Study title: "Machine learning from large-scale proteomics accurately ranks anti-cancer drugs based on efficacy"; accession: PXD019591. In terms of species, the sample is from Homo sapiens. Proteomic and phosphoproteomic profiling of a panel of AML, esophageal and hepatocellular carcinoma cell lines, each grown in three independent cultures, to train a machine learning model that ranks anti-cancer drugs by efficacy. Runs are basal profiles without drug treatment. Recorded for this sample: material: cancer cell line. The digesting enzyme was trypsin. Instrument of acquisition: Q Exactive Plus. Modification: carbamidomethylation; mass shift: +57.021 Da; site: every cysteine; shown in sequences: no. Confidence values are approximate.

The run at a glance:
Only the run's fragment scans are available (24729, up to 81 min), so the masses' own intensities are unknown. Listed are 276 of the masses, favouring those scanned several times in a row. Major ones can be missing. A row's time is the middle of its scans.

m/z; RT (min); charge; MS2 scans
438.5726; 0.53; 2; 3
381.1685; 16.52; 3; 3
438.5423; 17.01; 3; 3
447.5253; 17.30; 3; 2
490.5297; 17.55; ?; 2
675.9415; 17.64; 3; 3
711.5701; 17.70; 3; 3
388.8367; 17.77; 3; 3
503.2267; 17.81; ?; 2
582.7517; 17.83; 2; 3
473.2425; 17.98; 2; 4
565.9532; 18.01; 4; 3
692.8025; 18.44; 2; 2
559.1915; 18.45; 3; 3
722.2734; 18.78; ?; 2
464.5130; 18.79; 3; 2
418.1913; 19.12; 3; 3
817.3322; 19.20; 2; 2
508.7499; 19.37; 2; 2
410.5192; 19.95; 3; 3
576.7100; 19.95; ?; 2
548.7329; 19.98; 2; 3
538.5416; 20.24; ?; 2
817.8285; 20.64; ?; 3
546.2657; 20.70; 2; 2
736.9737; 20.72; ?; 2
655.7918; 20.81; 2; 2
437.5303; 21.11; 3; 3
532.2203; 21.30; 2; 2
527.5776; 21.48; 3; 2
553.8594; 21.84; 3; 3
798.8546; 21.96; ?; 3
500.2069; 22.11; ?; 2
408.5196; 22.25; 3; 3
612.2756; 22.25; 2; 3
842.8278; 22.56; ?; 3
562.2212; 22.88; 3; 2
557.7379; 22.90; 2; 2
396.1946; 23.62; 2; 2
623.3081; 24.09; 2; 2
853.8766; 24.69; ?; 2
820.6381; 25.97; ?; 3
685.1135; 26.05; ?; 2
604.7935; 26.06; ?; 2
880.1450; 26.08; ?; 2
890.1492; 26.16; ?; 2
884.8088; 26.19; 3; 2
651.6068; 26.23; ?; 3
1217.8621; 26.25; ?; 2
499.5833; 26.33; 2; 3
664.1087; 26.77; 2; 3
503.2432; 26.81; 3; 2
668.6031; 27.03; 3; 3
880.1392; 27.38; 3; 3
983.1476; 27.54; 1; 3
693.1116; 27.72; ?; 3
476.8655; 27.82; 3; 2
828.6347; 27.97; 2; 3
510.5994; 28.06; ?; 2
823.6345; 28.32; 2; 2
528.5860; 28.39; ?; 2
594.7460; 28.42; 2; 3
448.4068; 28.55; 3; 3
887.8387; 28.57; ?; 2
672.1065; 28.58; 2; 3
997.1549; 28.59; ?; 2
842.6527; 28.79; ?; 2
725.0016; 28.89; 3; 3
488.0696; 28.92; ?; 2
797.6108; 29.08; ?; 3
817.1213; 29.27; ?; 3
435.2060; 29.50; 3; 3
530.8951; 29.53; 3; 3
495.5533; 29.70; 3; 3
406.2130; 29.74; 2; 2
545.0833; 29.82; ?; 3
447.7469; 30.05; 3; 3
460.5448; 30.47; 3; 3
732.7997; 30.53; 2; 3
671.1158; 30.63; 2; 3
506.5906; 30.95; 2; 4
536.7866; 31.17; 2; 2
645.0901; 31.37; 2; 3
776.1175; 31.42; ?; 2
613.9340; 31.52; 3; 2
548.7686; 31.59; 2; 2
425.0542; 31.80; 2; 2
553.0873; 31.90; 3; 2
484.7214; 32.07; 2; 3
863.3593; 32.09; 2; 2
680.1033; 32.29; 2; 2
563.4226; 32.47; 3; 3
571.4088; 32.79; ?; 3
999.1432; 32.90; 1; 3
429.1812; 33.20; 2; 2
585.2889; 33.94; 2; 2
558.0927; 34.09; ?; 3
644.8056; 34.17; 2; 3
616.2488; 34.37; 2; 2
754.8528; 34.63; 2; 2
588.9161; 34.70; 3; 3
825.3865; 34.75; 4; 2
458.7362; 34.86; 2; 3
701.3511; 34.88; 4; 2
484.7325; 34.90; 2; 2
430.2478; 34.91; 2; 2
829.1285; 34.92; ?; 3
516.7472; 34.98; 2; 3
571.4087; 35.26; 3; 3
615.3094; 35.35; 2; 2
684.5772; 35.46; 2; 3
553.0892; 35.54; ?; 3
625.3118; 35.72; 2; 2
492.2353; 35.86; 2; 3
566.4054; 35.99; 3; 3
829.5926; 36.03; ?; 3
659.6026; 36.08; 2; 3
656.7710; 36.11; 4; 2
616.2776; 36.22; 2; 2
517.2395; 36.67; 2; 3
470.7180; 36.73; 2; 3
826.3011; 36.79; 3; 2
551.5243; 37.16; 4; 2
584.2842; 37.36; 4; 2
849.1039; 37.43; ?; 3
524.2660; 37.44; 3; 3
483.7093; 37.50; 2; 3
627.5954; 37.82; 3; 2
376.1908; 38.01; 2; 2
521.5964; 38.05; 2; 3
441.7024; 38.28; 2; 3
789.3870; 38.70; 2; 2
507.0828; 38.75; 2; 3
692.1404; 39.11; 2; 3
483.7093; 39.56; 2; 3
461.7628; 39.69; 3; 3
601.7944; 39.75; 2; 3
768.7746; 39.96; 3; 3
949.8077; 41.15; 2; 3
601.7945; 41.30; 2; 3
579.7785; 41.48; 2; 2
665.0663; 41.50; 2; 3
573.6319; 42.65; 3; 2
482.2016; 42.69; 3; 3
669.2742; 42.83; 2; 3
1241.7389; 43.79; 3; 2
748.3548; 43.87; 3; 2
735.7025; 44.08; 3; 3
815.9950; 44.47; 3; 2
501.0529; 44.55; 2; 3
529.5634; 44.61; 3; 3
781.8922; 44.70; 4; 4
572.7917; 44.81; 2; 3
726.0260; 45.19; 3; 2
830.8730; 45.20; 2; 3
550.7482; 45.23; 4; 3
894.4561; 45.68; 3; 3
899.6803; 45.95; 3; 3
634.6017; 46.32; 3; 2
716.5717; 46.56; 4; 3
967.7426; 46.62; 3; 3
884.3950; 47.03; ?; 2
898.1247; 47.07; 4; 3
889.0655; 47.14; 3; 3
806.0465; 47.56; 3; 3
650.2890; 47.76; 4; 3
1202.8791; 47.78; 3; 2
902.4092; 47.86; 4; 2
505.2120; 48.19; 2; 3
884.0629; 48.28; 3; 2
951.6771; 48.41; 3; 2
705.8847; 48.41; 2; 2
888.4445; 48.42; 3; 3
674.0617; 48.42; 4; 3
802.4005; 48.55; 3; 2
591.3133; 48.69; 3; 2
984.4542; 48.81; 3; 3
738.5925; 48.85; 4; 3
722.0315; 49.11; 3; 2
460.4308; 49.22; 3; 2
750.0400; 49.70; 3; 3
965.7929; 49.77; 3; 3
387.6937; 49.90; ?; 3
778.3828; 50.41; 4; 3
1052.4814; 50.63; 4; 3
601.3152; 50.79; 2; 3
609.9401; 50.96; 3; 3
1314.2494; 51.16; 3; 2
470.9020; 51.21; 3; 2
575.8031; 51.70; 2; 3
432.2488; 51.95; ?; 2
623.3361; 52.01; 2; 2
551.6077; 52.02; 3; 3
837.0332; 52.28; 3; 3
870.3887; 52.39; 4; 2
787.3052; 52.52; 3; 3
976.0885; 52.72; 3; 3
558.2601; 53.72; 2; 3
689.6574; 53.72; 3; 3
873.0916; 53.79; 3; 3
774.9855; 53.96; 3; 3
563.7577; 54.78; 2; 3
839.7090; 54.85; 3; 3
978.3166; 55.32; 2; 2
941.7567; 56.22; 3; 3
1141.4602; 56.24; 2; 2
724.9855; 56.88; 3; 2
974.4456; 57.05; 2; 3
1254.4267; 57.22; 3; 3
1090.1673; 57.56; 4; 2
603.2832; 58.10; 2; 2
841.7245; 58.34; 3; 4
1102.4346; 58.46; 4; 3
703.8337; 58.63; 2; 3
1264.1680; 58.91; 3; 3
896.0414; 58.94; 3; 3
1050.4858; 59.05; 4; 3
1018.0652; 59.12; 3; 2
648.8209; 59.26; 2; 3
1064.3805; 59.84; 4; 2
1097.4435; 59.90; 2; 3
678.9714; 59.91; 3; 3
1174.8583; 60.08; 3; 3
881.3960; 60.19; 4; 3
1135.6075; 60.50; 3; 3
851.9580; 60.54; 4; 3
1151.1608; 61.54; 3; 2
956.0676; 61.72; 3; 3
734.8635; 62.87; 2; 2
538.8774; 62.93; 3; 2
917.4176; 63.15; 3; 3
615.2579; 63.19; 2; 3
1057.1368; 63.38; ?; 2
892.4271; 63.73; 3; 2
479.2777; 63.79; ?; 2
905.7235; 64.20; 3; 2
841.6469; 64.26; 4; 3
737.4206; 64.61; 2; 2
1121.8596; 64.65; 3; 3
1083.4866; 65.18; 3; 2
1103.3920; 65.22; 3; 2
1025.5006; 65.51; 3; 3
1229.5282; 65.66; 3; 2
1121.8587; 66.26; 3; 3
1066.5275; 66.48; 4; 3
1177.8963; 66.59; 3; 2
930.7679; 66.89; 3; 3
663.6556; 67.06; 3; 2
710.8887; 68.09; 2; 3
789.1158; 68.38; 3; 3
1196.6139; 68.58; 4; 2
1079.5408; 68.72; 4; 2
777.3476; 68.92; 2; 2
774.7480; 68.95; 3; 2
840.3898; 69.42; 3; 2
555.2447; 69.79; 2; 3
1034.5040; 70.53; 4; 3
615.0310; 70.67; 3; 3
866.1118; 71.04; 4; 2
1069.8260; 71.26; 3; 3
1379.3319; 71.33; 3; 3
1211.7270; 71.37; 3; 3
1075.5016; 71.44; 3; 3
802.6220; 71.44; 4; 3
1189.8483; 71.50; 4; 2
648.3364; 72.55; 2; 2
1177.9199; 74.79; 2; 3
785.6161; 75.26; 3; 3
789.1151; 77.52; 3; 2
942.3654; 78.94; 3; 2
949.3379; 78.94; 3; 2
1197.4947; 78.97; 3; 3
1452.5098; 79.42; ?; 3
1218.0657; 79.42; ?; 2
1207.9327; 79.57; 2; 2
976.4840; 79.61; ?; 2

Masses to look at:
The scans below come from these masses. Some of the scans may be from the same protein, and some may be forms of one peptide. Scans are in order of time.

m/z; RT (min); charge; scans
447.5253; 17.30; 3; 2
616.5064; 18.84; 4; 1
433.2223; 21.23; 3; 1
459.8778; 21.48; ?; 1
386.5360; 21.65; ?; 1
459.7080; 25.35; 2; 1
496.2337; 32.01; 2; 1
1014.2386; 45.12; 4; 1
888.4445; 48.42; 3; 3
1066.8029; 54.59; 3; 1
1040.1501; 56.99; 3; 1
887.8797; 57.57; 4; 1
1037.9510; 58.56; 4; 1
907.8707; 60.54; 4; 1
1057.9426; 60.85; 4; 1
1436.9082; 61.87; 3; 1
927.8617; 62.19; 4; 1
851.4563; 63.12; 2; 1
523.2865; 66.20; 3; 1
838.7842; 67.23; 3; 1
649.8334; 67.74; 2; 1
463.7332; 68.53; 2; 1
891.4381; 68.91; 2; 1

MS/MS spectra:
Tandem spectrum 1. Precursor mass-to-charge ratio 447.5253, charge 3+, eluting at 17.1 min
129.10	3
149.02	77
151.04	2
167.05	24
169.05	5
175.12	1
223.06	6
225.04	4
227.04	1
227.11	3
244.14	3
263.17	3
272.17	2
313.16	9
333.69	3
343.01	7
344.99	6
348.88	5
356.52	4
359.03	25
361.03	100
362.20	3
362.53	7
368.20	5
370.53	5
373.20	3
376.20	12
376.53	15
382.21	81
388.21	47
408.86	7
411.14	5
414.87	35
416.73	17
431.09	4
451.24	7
Identified fragments:
- y1, 175.12
- b2-NH3, 227.11
- b2, 244.14
- y2, 272.17
- b3-H3PO4, 313.16
- y5 2+, 333.69
- y6-H3PO4 2+, 368.20
- b3, 411.14
- p-H3PO4 3+, 414.87
- y7-H3PO4 2+, 416.73
Possible identities:
1. SRS[Phospho]PS[Phospho]HTRPR - very likely, 90%
2. SRS[Phospho]PSHT[Phospho]RPR - long shot, 10%
The fragments leave the site open.

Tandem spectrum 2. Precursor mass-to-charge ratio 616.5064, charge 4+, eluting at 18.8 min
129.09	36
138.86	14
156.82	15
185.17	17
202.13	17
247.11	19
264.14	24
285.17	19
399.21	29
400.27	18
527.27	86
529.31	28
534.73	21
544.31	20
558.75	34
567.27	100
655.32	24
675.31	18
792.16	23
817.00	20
Identified fragments:
- b4 2+, 264.14
- b2, 285.17
- b3, 399.21
- y3, 400.27
- b4, 527.27
- y4, 529.31
- b5, 655.32
Possible identities:
1. RQNQQSSSDS[Phospho]GSSSSSEDERPK - long shot, 10%
2. RQNQQSSSDSGSSSSS[Phospho]EDERPK - long shot, 10%
3. RQNQQSSS[Phospho]DSGSSSSSEDERPK - long shot, 10%
4. RQNQQSSSDSGSSS[Phospho]SSEDERPK - long shot, 10%
The fragments leave the site open.

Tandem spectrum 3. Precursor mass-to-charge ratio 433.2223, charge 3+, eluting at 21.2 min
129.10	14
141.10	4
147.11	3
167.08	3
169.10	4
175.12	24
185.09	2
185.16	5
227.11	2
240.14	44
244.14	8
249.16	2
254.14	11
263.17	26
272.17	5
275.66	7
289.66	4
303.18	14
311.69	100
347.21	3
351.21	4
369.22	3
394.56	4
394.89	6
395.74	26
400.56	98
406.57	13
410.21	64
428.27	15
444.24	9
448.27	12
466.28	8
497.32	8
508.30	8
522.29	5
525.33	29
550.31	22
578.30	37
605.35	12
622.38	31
Identified fragments:
- internal-PA-CO, 141.10
- internal-SP-H2O, 167.08
- internal-PA, 169.10
- y1, 175.12
- internal-SP, 185.09
- b2-NH3, 227.11
- b2, 244.14
- b5-H3PO4 2+, 254.14
- y4 2+, 263.17
- b6-H3PO4 2+, 289.66
- y5-NH3 2+, 303.18
- y5 2+, 311.69
- y6 2+, 347.21
- internal-PPR, 351.21
- y7 2+, 395.74
- p-H3PO4 3+, 400.56
- b4-H3PO4, 410.21
- y3, 428.27
- internal-PPPR, 448.27
- y4-NH3, 508.30
- y10-H3PO4 2+, 522.29
- y4, 525.33
- b6-H3PO4, 578.30
- y5-NH3, 605.35
- y5, 622.38
Possible identities:
1. RSPS[Phospho]PAPPPRR - near certain, 99%

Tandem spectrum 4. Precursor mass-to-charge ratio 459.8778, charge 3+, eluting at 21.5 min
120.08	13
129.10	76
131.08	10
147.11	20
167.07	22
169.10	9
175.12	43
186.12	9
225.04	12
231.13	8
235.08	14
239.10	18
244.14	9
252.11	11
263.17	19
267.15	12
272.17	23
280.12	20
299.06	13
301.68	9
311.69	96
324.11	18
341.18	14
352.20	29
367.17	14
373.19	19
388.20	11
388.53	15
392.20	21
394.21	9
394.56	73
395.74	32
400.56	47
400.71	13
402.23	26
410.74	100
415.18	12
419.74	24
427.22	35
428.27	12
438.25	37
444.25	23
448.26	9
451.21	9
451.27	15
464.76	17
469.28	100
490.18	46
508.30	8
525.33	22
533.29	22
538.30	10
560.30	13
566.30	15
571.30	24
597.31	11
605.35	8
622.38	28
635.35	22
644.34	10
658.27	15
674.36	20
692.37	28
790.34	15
Against scan 3, the neutral mass is about 79.97 Da heavier. The peaks in common include that scan's y1, y3, y4, y4 2+, y5, y5 2+ and y7 2+. Moved by the same mass: that scan's b2 to 324.11.
Identified fragments:
- y1, 175.12
- y4 2+, 263.17
- y5 2+, 311.69
- b2, 324.11
- y7 2+, 395.74
- p-H3PO4 3+, 427.22
- y3, 428.27
- internal-PPPR, 448.26
- b4-H3PO4, 490.18
- y4-NH3, 508.30
- y4, 525.33
- y5-NH3, 605.35
- y5, 622.38
- b6-H3PO4, 658.27
Possible identities:
1. RS[Phospho]PS[Phospho]PAPPPRR - near certain, 99%

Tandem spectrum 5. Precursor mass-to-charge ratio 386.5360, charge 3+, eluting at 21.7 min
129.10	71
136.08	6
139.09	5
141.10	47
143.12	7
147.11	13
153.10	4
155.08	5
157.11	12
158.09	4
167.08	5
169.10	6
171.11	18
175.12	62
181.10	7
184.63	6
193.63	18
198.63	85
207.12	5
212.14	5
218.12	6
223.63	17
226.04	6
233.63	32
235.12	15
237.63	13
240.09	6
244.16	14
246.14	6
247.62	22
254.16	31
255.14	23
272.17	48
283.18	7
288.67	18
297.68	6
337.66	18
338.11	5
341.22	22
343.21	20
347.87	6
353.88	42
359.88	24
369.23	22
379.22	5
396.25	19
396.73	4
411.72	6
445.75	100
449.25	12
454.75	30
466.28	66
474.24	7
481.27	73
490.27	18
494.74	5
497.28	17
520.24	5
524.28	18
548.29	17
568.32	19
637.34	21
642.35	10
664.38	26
Identified fragments:
- b2 2+, 157.11
- y1-NH3, 158.09
- y1, 175.12
- b3-H3PO4 2+, 198.63
- b3 2+, 247.62
- y2-H2O, 254.16
- y2-NH3, 255.14
- y2, 272.17
- b5-H3PO4 2+, 297.68
- b5-H2O 2+, 337.66
- p-H3PO4 3+, 353.88
- y3, 369.23
- b3-H3PO4, 396.25
- y4-NH3, 449.25
- y4, 466.28
- y6, 664.38
Possible identities:
1. RRT[Phospho]PTPPPR - near certain, 99%

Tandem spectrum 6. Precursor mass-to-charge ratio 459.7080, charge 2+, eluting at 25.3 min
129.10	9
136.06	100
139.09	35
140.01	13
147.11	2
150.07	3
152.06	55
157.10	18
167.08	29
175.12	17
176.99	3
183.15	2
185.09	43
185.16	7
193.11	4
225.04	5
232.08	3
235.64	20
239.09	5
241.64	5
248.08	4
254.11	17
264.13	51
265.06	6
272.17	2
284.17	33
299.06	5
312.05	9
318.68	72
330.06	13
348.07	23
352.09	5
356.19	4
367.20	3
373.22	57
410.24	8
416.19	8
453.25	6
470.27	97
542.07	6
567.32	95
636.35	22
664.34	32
Identified fragments:
- a2, 157.10
- b2-H2O, 167.08
- y1, 175.12
- b2, 185.09
- y4 2+, 235.64
- b3-H3PO4, 254.11
- internal-PS[Phospho], 265.06
- y5 2+, 284.17
- y6-H3PO4 2+, 318.68
- b3, 352.09
- y3-NH3, 356.19
- y7-H3PO4 2+, 367.20
- y3, 373.22
- y7 2+, 416.19
- y4-NH3, 453.25
- y4, 470.27
- y5, 567.32
- y6-H3PO4, 636.35
Possible identities:
1. SPS[Phospho]PPPTR - near certain, 99%

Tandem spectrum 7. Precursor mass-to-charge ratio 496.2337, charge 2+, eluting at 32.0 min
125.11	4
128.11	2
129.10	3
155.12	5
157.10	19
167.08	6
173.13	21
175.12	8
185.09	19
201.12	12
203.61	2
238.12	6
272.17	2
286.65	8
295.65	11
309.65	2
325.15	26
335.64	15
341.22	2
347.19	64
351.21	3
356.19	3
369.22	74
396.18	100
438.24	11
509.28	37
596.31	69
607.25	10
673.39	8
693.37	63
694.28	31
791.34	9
Identified fragments:
- internal-SP-CO, 157.10
- internal-SP-H2O, 167.08
- a2, 173.13
- y1, 175.12
- internal-SP, 185.09
- b2, 201.12
- y2, 272.17
- y7-H3PO4 2+, 347.19
- y3-H2O, 351.21
- y3, 369.22
- y7 2+, 396.18
- y4-H3PO4, 438.24
- y5-H3PO4, 509.28
- y6-H3PO4, 596.31
- y5, 607.25
- y7-H3PO4, 693.37
- y6, 694.28
- y7, 791.34
Possible identities:
1. LSPSAS[Phospho]PPR - near certain, 99%

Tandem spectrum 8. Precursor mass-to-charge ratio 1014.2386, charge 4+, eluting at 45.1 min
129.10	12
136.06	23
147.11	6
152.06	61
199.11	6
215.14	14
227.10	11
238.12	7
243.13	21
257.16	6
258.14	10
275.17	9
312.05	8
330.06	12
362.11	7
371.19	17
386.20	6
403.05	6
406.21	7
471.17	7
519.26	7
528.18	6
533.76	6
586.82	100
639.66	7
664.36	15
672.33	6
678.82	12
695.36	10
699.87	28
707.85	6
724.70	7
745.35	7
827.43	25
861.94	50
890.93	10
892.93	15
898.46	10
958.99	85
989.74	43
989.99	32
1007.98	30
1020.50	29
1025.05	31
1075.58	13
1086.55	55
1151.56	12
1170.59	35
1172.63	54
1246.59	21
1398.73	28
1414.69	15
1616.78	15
Identified fragments:
- y1-H2O, 129.10
- y1, 147.11
- internal-PT, 199.11
- a2, 215.14
- internal-PE, 227.10
- b2, 243.13
- y2-H2O, 257.16
- y2-NH3, 258.14
- y2, 275.17
- internal-PPS[Phospho], 362.11
- b3, 371.19
- y3-H2O, 386.20
- internal-PEED, 471.17
- y10 2+, 586.82
- y5, 664.36
- y18 3+, 672.33
- y12 2+, 699.87
- y15 2+, 827.43
- y16-H3PO4 2+, 861.94
- b16 2+, 892.93
- y18-H3PO4 2+, 958.99
- p-H3PO4 4+, 989.74
- p-H3PO4 4+ M+1, 989.99
- y18 2+, 1007.98
- b19 2+, 1020.50
- y9, 1075.58
- y21-H3PO4 2+, 1086.55
- y23-H3PO4 2+, 1170.59
- y10, 1172.63
- y24-NH3 2+, 1246.59
- y12, 1398.73
- b14, 1616.78
Possible identities:
1. LEQPEEDKYSKPTAPAPSAPPS[Phospho]PSAPEPPKADLFEQK - very likely, 90%

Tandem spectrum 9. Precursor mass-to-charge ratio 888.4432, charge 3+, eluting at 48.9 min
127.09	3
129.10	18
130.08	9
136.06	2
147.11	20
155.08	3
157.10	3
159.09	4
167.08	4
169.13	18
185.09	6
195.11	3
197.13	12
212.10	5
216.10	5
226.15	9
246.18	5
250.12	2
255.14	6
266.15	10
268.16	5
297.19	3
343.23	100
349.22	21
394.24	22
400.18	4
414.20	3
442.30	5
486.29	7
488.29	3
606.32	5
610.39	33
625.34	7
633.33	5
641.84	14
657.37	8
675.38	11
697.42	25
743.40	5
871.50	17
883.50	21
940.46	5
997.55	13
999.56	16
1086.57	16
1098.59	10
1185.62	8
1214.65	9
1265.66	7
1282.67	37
Identified fragments:
- y1-H2O, 129.10
- y1, 147.11
- internal-PS-CO, 157.10
- immonium W, 159.09
- internal-PS-H2O, 167.08
- internal-PS, 185.09
- internal-PP, 195.11
- internal-PV, 197.13
- internal-QS, 216.10
- b2, 226.15
- y2, 246.18
- internal-PPA, 266.15
- internal-PAV, 268.16
- y3, 343.23
- b4, 394.24
- internal-PSTN, 400.18
- y4, 442.30
- internal-PPSPVQ, 606.32
- y6, 610.39
- y12-NH3 2+, 633.33
- y12 2+, 641.84
- b7-H2O, 657.37
- b7, 675.38
- y7, 697.42
- b9, 871.50
- y8, 883.50
- y9, 997.55
- b10, 999.56
- y10, 1098.59
- y11, 1185.62
- b12, 1214.65
- y12-NH3, 1265.66
- y12, 1282.67
Possible identities:
1. KPPAPPSPVQSQS[Phospho]PSTNWSPAVPVK - very likely, 90%
2. KPPAPPSPVQS[Phospho]QSPSTNWSPAVPVK - long shot, 5%
The fragments leave the site open.

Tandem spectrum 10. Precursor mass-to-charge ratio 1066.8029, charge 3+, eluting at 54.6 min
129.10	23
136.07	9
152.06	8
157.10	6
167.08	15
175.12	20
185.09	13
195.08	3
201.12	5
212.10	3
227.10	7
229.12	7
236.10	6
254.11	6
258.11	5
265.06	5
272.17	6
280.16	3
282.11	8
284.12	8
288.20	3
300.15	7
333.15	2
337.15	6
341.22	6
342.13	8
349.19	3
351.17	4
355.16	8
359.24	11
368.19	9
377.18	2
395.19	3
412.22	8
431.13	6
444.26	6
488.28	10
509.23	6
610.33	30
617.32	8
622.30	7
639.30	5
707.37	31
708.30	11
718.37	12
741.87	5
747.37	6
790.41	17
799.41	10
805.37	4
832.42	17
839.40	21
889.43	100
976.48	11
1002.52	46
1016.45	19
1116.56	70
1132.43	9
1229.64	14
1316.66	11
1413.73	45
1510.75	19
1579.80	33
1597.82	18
Identified fragments:
- y1, 175.12
- b3-NH3 2+, 185.09
- internal-SL, 201.12
- b2, 258.11
- internal-S[Phospho]P, 265.06
- y2, 288.20
- internal-LNL, 341.22
- y3, 359.24
- b3-H2O, 368.19
- internal-PSLN, 412.22
- y4, 488.28
- y5, 617.32
- b6-H3PO4, 639.30
- y13 2+, 707.37
- y6, 718.37
- y14-H3PO4 2+, 741.87
- y15-H3PO4 2+, 790.41
- y7, 832.42
- y15 2+, 839.40
- y8, 889.43
- y19-H3PO4 2+, 976.48
- y9, 1002.52
- y10, 1116.56
- b10-NH3, 1132.43
- y11, 1229.64
- y12, 1316.66
- y13, 1413.73
- y15-H3PO4, 1579.80
Possible identities:
1. QEKPSS[Phospho]PSPMPSSTPS[Phospho]PSLNLGNTEEAIR - toss-up, 45%
2. QEKPSSPS[Phospho]PMPSSTPS[Phospho]PSLNLGNTEEAIR - long shot, 25%
3. QEKPS[Phospho]SPSPMPSSTPS[Phospho]PSLNLGNTEEAIR - long shot, 10%
4. QEKPSS[Phospho]PSPMPSST[Phospho]PSPSLNLGNTEEAIR - long shot, 5%
The fragments leave the site open.

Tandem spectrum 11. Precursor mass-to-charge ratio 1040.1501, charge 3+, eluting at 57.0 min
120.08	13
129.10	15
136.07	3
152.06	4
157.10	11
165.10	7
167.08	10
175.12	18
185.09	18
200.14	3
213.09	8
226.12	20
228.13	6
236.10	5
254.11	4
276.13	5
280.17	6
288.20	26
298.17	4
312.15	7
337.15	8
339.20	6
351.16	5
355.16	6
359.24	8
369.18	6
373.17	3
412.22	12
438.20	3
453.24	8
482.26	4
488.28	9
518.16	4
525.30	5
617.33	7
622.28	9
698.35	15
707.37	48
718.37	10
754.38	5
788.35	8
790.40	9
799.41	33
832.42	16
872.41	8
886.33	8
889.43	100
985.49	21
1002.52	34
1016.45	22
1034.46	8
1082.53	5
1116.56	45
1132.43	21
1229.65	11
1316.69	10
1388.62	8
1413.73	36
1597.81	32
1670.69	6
Identified fragments:
- y1, 175.12
- b3-NH3 2+, 185.09
- internal-LN-CO, 200.14
- internal-LN, 228.13
- internal-PSL-H2O, 280.17
- y2, 288.20
- internal-PSL, 298.17
- y3, 359.24
- b3-NH3, 369.18
- internal-PSST, 373.17
- internal-PSLN, 412.22
- internal-PSPSL, 482.26
- y4, 488.28
- internal-PSLNL, 525.30
- y5, 617.33
- y13 2+, 707.37
- y6, 718.37
- b7, 754.38
- y15-H2O 2+, 790.40
- y15 2+, 799.41
- y7, 832.42
- y8-NH3, 872.41
- y8, 889.43
- y19 2+, 985.49
- y9, 1002.52
- y10, 1116.56
- b10-NH3, 1132.43
- y11, 1229.65
- y12, 1316.69
- y13, 1413.73
- y15, 1597.81
Possible identities:
1. QEKPSSPS[Phospho]PMPSSTPSPSLNLGNTEEAIR - toss-up, 55%
2. QEKPSS[Phospho]PSPMPSSTPSPSLNLGNTEEAIR - long shot, 30%
3. QEKPS[Phospho]SPSPMPSSTPSPSLNLGNTEEAIR - long shot, 10%
The fragments leave the site open.

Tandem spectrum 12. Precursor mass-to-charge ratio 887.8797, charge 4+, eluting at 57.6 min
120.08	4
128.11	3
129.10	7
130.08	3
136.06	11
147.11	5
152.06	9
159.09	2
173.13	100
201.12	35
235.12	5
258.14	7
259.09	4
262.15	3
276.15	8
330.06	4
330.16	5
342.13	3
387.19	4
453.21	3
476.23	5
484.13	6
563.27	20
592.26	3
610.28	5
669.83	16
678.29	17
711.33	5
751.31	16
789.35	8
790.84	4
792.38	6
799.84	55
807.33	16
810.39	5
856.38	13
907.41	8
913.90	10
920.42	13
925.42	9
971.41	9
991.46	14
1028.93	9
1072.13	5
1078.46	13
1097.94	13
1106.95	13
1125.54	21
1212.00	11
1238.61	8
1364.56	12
Identified fragments:
- y1-H2O, 129.10
- y1-NH3, 130.08
- y1, 147.11
- a2, 173.13
- b2, 201.12
- internal-PH, 235.12
- y2-H2O, 258.14
- internal-EE, 259.09
- y2, 276.15
- b3, 330.16
- y3-H2O, 387.19
- internal-HTVD, 453.21
- y4, 476.23
- y5, 563.27
- y6, 678.29
- y13 2+, 751.31
- y14-H2O 2+, 790.84
- b7-H2O, 792.38
- y14 2+, 799.84
- y7, 807.33
- b7, 810.39
- y15 2+, 856.38
- y16 2+, 913.90
- y8, 920.42
- y17 2+, 971.41
- y9, 991.46
- y18 2+, 1028.93
- y20-H3PO4 2+, 1106.95
- b10, 1125.54
- b11, 1238.61
- y12, 1364.56
Possible identities:
1. SLEETLHTVDLSS[Phospho]DDDLPHDEEALEDSAEEK - toss-up, 60%
2. SLEETLHTVDLS[Phospho]SDDDLPHDEEALEDSAEEK - toss-up, 40%
The fragments leave the site open.

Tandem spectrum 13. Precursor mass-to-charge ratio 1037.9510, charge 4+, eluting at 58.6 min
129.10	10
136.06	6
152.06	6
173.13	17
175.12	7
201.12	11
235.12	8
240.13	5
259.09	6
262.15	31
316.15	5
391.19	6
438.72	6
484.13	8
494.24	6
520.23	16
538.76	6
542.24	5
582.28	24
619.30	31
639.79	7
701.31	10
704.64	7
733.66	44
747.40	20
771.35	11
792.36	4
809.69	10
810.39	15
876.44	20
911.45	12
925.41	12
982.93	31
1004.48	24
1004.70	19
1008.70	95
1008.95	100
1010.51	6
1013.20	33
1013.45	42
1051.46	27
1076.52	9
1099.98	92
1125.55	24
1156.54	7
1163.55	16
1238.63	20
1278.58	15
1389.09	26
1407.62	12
Identified fragments:
- a2, 173.13
- y1, 175.12
- b2, 201.12
- internal-PH, 235.12
- internal-EE, 259.09
- y2, 262.15
- internal-TVD, 316.15
- y3, 391.19
- y7 2+, 438.72
- y8-H2O 2+, 494.24
- y4, 520.23
- y9 2+, 538.76
- b5-H2O, 542.24
- y10 2+, 582.28
- y5, 619.30
- y11 2+, 639.79
- y18 3+, 701.31
- y19 3+, 733.66
- y6, 747.40
- y20 3+, 771.35
- b7, 810.39
- y7, 876.44
- b8, 911.45
- y16 2+, 925.41
- y17 2+, 982.93
- b9, 1010.51
- p-H3PO4 4+, 1013.45
- y18 2+, 1051.46
- y9, 1076.52
- y19 2+, 1099.98
- b10, 1125.55
- y20 2+, 1156.54
- y10, 1163.55
- b11, 1238.63
- y11, 1278.58
- y12, 1407.62
Possible identities:
1. SLEETLHTVDLSS[Phospho]DDDLPHDEEALEDSAEEKVEESR - toss-up, 60%
2. SLEETLHTVDLS[Phospho]SDDDLPHDEEALEDSAEEKVEESR - long shot, 35%
The fragments leave the site open.

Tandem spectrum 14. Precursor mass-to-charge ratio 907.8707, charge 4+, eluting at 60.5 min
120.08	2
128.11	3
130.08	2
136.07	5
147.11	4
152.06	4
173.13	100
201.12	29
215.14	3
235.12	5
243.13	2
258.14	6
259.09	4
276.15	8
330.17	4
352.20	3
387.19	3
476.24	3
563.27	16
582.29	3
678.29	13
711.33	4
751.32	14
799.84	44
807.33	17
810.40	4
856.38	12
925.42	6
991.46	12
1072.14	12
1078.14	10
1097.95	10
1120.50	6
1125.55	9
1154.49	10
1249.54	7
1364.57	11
Identified fragments:
- y1-NH3, 130.08
- y1, 147.11
- a2, 173.13
- b2, 201.12
- internal-TL, 215.14
- internal-PH, 235.12
- internal-LE, 243.13
- y2-H2O, 258.14
- internal-EE, 259.09
- y2, 276.15
- b3, 330.17
- internal-TLH, 352.20
- y3-H2O, 387.19
- y4, 476.24
- y5, 563.27
- y6, 678.29
- y13 2+, 751.32
- y14 2+, 799.84
- y7, 807.33
- b7, 810.40
- y15 2+, 856.38
- y9, 991.46
- y10, 1120.50
- b10, 1125.55
- y11, 1249.54
- y12, 1364.57
Possible identities:
1. SLEETLHTVDLS[Phospho]S[Phospho]DDDLPHDEEALEDSAEEK - very likely, 85%

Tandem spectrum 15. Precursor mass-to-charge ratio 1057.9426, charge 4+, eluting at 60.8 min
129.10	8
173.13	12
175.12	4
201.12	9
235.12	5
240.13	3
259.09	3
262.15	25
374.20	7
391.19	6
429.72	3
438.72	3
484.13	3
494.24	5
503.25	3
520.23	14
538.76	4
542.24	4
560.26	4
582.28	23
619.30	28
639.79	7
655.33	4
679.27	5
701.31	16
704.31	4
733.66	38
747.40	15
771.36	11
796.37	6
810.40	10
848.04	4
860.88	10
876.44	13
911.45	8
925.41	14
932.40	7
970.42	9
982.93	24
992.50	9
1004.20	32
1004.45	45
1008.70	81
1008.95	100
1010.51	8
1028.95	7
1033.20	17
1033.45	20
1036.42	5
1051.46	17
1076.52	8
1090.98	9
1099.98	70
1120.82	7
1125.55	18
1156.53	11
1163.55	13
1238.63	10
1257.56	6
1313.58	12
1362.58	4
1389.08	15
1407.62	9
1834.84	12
Relative to scan 14, this peptide measures about 600.29 Da heavier. Recurring here: scan 14's b7 and b10. Moved by the same mass: scan 14's y1 to 747.40 (y6 here), y2 to 876.44 (y7 here), y4 to 1076.52 (y9 here), y5 to 1163.55 (y10 here), y7 to 1407.62 (y12 here).
Identified fragments:
- a2, 173.13
- y1, 175.12
- internal-PH, 235.12
- internal-EE, 259.09
- y2, 262.15
- y6 2+, 374.20
- y3, 391.19
- y7-H2O 2+, 429.72
- y7 2+, 438.72
- y8-H2O 2+, 494.24
- y8 2+, 503.25
- y4, 520.23
- y9 2+, 538.76
- b5-H2O, 542.24
- b5, 560.26
- y10 2+, 582.28
- y5, 619.30
- y11 2+, 639.79
- b6-H2O, 655.33
- internal-PHDEEA, 679.27
- y18 3+, 701.31
- y12 2+, 704.31
- y19 3+, 733.66
- y6, 747.40
- y20 3+, 771.36
- y14 2+, 796.37
- b7, 810.40
- y22 3+, 848.04
- y7, 876.44
- b8, 911.45
- y16 2+, 925.41
- y17 2+, 982.93
- b9-H2O, 992.50
- b9, 1010.51
- p-H3PO4 4+, 1033.45
- y18 2+, 1051.46
- y9, 1076.52
- y19-H2O 2+, 1090.98
- y19 2+, 1099.98
- b10, 1125.55
- y20 2+, 1156.53
- y10, 1163.55
- b11, 1238.63
- b24-H3PO4 2+, 1362.58
- y12, 1407.62
Possible identities:
1. SLEETLHTVDLS[Phospho]S[Phospho]DDDLPHDEEALEDSAEEKVEESR - near certain, 99%

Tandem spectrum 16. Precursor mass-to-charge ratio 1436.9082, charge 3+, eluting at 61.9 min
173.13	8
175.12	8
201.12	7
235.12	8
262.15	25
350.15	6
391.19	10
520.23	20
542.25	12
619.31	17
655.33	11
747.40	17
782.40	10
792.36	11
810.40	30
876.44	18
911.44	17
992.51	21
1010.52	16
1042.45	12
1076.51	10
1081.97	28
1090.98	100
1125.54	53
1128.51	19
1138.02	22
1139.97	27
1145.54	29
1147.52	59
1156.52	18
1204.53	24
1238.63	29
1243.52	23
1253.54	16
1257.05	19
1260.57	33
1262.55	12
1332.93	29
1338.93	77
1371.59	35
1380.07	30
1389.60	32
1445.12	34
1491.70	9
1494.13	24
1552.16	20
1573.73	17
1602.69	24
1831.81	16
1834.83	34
Relative to scan 15, this peptide measures about 79.96 Da heavier. Shared peaks include that scan's y1, y2, y3, y4, y5, y6, y7 and y9. Shifted by that mass, divided by the ion's charge: scan 15's y10 to 1243.52, y19 2+ to 1139.97.
Identified fragments:
- a2, 173.13
- y1, 175.12
- b2, 201.12
- internal-PH, 235.12
- y2, 262.15
- internal-PHD, 350.15
- y3, 391.19
- y4, 520.23
- b5-H2O, 542.25
- y5, 619.31
- b6-H2O, 655.33
- y6, 747.40
- a7, 782.40
- b7, 810.40
- y7, 876.44
- b8, 911.44
- b9-H2O, 992.51
- b9, 1010.52
- y18-H3PO4 2+, 1042.45
- y9, 1076.51
- y19-H3PO4 2+, 1090.98
- b10, 1125.54
- y19 2+, 1139.97
- y10-H3PO4, 1145.54
- y20-H3PO4 2+, 1147.52
- b11, 1238.63
- y10, 1243.52
- y11-H3PO4, 1260.57
- y22-H3PO4 2+, 1262.55
- y12-H3PO4, 1389.60
- y14-H3PO4, 1573.73
- y16-H3PO4, 1831.81
Possible identities:
1. SLEETLHTVDLS[Phospho]S[Phospho]DDDLPHDEEALEDS[Phospho]AEEKVEESR - very likely, 95%

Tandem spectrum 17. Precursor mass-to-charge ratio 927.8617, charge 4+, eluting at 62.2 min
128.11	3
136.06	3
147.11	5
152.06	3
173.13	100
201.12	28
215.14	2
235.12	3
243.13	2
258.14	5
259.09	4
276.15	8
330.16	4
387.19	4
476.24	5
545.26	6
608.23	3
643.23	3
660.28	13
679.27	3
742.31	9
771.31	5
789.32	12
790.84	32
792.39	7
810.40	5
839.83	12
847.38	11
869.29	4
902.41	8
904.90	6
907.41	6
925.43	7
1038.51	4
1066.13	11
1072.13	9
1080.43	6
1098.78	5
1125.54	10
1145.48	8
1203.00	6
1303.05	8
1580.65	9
Compared with scan 14, the neutral mass is about 79.96 Da heavier. The peaks in common include that scan's b2, b3, b7, b10, y1, y2 and y4. Moved by the same mass, divided by the ion's charge: that scan's y5 to 643.23, y14 2+ to 839.83.
Identified fragments:
- y1, 147.11
- a2, 173.13
- b2, 201.12
- internal-TL, 215.14
- internal-PH, 235.12
- internal-LE, 243.13
- y2-H2O, 258.14
- internal-EE, 259.09
- y2, 276.15
- b3, 330.16
- y3-H2O, 387.19
- y4, 476.24
- y5-H3PO4, 545.26
- internal-PHDEE, 608.23
- y5, 643.23
- y6-H3PO4, 660.28
- internal-PHDEEA, 679.27
- y13-H3PO4 2+, 742.31
- y7-H3PO4, 789.32
- y14-H3PO4 2+, 790.84
- b7-H2O, 792.39
- b7, 810.40
- y14 2+, 839.83
- y15-H3PO4 2+, 847.38
- y7-H2O, 869.29
- y8-H3PO4, 902.41
- b10, 1125.54
Possible identities:
1. SLEETLHTVDLS[Phospho]S[Phospho]DDDLPHDEEALEDS[Phospho]AEEK - very likely, 85%

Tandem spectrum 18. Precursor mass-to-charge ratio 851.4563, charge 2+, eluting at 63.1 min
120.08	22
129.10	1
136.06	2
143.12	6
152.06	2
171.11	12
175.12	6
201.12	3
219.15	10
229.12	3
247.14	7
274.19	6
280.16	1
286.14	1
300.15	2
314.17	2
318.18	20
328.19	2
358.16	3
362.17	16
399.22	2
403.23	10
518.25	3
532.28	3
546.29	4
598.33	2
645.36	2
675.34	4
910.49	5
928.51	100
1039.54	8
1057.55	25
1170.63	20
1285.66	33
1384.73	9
Identified fragments:
- immonium F, 120.08
- a2, 143.12
- b2, 171.11
- y1, 175.12
- internal-TV, 201.12
- internal-VF-CO, 219.15
- internal-DL, 229.12
- internal-VF, 247.14
- y2, 274.19
- b3, 318.18
- internal-VDL, 328.19
- internal-DLE, 358.16
- internal-FVD, 362.17
- y3, 403.23
- y4, 518.25
- b5, 532.28
- b6, 645.36
- y8-H2O, 910.49
- y8, 928.51
- y9-H2O, 1039.54
- y9, 1057.55
- y10, 1170.63
- y11, 1285.66
- y12, 1384.73
Possible identities:
1. AVFVDLEPTVIDEVR - near certain, 99%

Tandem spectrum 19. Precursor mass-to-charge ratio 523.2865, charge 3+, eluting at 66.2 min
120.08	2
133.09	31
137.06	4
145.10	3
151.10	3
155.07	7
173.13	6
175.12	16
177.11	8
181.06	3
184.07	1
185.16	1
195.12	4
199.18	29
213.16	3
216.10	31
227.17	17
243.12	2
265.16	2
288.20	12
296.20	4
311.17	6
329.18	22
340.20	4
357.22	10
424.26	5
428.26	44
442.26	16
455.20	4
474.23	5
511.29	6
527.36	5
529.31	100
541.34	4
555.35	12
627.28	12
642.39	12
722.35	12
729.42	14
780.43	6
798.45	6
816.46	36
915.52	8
Identified fragments:
- y1, 175.12
- internal-IV-CO, 185.16
- a2, 199.18
- internal-IV, 213.16
- internal-SQ, 216.10
- b2, 227.17
- y5-H3PO4 2+, 265.16
- y2, 288.20
- b3-H2O, 296.20
- internal-ISQ-H2O, 311.17
- internal-ISQ, 329.18
- y3-H3PO4, 357.22
- b4-H2O, 424.26
- y4-H3PO4, 428.26
- b4, 442.26
- y3, 455.20
- a5, 527.36
- y5-H3PO4, 529.31
- b5, 555.35
- y5, 627.28
- y6-H3PO4, 642.39
- y6-H2O, 722.35
- y7-H3PO4, 729.42
- y8-H3PO4, 816.46
- y9-H3PO4, 915.52
Possible identities:
1. LISQIVSSITAS[Phospho]LR - near certain, 99%

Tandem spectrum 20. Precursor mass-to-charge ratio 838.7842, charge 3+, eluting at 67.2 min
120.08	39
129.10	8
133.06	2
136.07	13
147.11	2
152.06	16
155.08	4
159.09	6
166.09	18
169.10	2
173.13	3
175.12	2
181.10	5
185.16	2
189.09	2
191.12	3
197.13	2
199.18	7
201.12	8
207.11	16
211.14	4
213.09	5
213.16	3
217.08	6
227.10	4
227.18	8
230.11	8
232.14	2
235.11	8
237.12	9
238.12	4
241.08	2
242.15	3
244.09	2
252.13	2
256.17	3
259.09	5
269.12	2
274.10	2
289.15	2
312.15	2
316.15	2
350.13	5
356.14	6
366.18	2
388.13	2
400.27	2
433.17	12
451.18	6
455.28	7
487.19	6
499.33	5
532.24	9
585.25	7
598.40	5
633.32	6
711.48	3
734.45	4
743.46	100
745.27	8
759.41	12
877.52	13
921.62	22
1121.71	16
Identified fragments:
- immonium F, 120.08
- y1, 147.11
- internal-PG, 155.08
- internal-VI-CO, 185.16
- internal-DT-CO, 189.09
- internal-LL-CO, 199.18
- a2, 207.11
- internal-PL, 211.14
- internal-VI, 213.16
- internal-DT, 217.08
- internal-EP, 227.10
- internal-LL, 227.18
- b2, 235.11
- internal-IGA, 242.15
- internal-PPG, 252.13
- internal-DTV, 316.15
- b3, 350.13
- y3, 400.27
- b4-H2O, 433.17
- b4, 451.18
- y4, 499.33
- b5-H2O, 532.24
- y5, 598.40
- y6, 711.48
- y14-H2O 2+, 734.45
- y14 2+, 743.46
- y18-H3PO4 2+, 877.52
- y8, 921.62
- y10, 1121.71
Possible identities:
1. SFDTVIGAGT[Phospho]PPGLAEPLLVVRPK - near certain, 99%

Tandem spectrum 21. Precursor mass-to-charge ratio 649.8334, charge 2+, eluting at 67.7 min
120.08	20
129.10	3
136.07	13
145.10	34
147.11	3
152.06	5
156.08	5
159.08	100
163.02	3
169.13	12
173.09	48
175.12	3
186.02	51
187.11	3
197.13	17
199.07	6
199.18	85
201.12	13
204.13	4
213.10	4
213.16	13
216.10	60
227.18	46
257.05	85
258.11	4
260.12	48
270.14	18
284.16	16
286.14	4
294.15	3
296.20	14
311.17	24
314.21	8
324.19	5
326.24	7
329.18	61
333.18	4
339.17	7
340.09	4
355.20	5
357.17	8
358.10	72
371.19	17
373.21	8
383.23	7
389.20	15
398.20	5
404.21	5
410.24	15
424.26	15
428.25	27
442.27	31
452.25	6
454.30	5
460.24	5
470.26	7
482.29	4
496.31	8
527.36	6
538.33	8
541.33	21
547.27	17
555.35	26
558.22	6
Compared with scan 19, the neutral mass is about 269.19 Da lighter. The peaks in common include that scan's b2 and b5. Moved by the same mass: scan 19's y3 to 186.02 (y1 here), y5 to 358.10 (y3 here).
Identified fragments:
- internal-TA-CO, 145.10
- y2-H3PO4, 159.08
- internal-TA, 173.09
- y1, 186.02
- internal-VS, 187.11
- a2, 199.18
- internal-IS, 201.12
- internal-IV, 213.16
- internal-SQ, 216.10
- b2, 227.18
- y2, 257.05
- y3-H3PO4, 260.12
- b3-H2O, 296.20
- internal-ISQ-H2O, 311.17
- b3, 314.21
- internal-ISQ, 329.18
- y3-H2O, 340.09
- y3, 358.10
- y4-H3PO4, 373.21
- internal-SSIT, 389.20
- b4-H2O, 424.26
- internal-SQIV, 428.25
- y5-H3PO4, 460.24
- a5, 527.36
- b5-NH3, 538.33
- y6-H3PO4, 547.27
- b5, 555.35
- y5, 558.22
Possible identities:
1. LISQIVSSITAS[Phospho] - near certain, 99%

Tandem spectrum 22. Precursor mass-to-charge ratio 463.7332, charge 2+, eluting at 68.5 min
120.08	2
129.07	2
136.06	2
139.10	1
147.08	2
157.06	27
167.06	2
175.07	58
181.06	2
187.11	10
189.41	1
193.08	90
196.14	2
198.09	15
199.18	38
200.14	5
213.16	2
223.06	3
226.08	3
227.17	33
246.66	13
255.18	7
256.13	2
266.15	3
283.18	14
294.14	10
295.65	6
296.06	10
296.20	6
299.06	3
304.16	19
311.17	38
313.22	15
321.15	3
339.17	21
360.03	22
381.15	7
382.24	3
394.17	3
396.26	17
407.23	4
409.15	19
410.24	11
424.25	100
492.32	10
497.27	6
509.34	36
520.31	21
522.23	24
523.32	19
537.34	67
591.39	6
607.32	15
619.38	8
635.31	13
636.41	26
Identified fragments:
- y2-H2O, 175.07
- internal-VS, 187.11
- y2, 193.08
- a2, 199.18
- internal-IV, 213.16
- b2, 227.17
- internal-S[Phospho]Q, 296.06
- b3-H3PO4, 296.20
- b3, 394.17
- internal-IS[Phospho]Q, 409.15
- b4-H3PO4, 424.25
- b4, 522.23
- b5-H3PO4, 537.34
- a5, 607.32
- b5, 635.31
- b6-H3PO4, 636.41
Possible identities:
1. LIS[Phospho]QIVSS - near certain, 99%

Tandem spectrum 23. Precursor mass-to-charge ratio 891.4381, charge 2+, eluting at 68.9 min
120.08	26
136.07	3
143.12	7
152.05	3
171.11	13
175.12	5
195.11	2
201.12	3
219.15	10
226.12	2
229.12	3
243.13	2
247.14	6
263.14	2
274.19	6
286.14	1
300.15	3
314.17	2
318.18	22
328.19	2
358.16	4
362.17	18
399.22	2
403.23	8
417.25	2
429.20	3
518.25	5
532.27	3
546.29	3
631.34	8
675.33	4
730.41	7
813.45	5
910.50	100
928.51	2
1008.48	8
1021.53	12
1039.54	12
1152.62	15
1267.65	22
Compared with scan 18, this peptide measures about 79.96 Da heavier. Shared peaks include scan 18's b2, b3, b5, y1, y2, y3 and y4. Moved by the same mass: scan 18's y8 to 1008.48.
Identified fragments:
- immonium F, 120.08
- a2, 143.12
- b2, 171.11
- y1, 175.12
- internal-DL-CO, 201.12
- internal-VF-CO, 219.15
- internal-DL, 229.12
- internal-LE, 243.13
- internal-VF, 247.14
- y2, 274.19
- b3, 318.18
- internal-VDL, 328.19
- internal-DLE, 358.16
- internal-FVD, 362.17
- y3, 403.23
- b4, 417.25
- y4, 518.25
- b5, 532.27
- y5, 631.34
- y6, 730.41
- y7-H3PO4, 813.45
- y8-H3PO4, 910.50
- y8, 1008.48
- y9-H3PO4, 1039.54
- y10-H3PO4, 1152.62
- y11-H3PO4, 1267.65
Possible identities:
1. AVFVDLEPT[Phospho]VIDEVR - near certain, 99%

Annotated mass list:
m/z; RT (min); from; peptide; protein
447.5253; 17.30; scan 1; SRS[Phospho]PS[Phospho]HTRPR (site uncertain); SRRM1
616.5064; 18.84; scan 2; RQNQQSSSDS[Phospho]GSSSSSEDERPK (only a guess); SRRM1, if the peptide is right
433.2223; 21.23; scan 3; RSPS[Phospho]PAPPPRR; SRRM1
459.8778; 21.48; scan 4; RS[Phospho]PS[Phospho]PAPPPRR; SRRM1
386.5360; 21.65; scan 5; RRT[Phospho]PTPPPR; SRRM1
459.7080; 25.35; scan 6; SPS[Phospho]PPPTR; SRRM1
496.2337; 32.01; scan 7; LSPSAS[Phospho]PPR; SRRM1
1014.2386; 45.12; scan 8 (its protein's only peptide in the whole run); LEQPEEDKYSKPTAPAPSAPPS[Phospho]PSAPEPPKADLFEQK; MLLT6 (rests on one peptide)
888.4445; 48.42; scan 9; KPPAPPSPVQSQS[Phospho]PSTNWSPAVPVK (site uncertain); SRRM1
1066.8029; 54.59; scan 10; QEKPSS[Phospho]PSPMPSSTPS[Phospho]PSLNLGNTEEAIR (site uncertain); CAVIN2
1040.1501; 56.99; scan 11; QEKPSSPS[Phospho]PMPSSTPSPSLNLGNTEEAIR (site uncertain); CAVIN2
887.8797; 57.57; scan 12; SLEETLHTVDLSS[Phospho]DDDLPHDEEALEDSAEEK (site uncertain); CAVIN2
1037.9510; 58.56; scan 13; SLEETLHTVDLSS[Phospho]DDDLPHDEEALEDSAEEKVEESR (site uncertain); CAVIN2
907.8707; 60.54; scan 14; SLEETLHTVDLS[Phospho]S[Phospho]DDDLPHDEEALEDSAEEK; CAVIN2
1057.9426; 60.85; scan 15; SLEETLHTVDLS[Phospho]S[Phospho]DDDLPHDEEALEDSAEEKVEESR; CAVIN2
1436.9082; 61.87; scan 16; SLEETLHTVDLS[Phospho]S[Phospho]DDDLPHDEEALEDS[Phospho]AEEKVEESR; CAVIN2
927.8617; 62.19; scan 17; SLEETLHTVDLS[Phospho]S[Phospho]DDDLPHDEEALEDS[Phospho]AEEK; CAVIN2
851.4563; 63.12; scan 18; AVFVDLEPTVIDEVR; TUBA1B (or a close relative)
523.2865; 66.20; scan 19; LISQIVSSITAS[Phospho]LR; TUBA1B (or a close relative)
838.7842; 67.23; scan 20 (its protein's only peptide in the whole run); SFDTVIGAGT[Phospho]PPGLAEPLLVVRPK; PCNX3 (rests on one peptide)
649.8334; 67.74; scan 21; LISQIVSSITAS[Phospho]; TUBA1B (or a close relative)
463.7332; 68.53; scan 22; LIS[Phospho]QIVSS; TUBA1B (or a close relative)
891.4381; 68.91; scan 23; AVFVDLEPT[Phospho]VIDEVR; TUBA1B (or a close relative)

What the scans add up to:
- Scans 1, 3, 4, 5, 6, 7 and 9: 6 peptides of Serine/arginine repetitive matrix protein 1 (SRRM1, Q8IYB3). These scans cover residues 290-299, 388-396, 549-556, 559-578 and 763-787 of its 904 residues. Scan 2 may belong here too.
- Scans 10, 11, 12, 13, 14, 15, 16 and 17: 3 peptides of Caveolae-associated protein 2 (CAVIN2, O95810). These scans cover residues 20-48 and 192-227 of its 425 residues.
- Scans 18, 19, 21, 22 and 23: 4 peptides of Tubulin alpha-1B chain (TUBA1B, P68363). These scans cover residues 65-79 and 230-243 of its 451 residues. Each could also come from a close relative.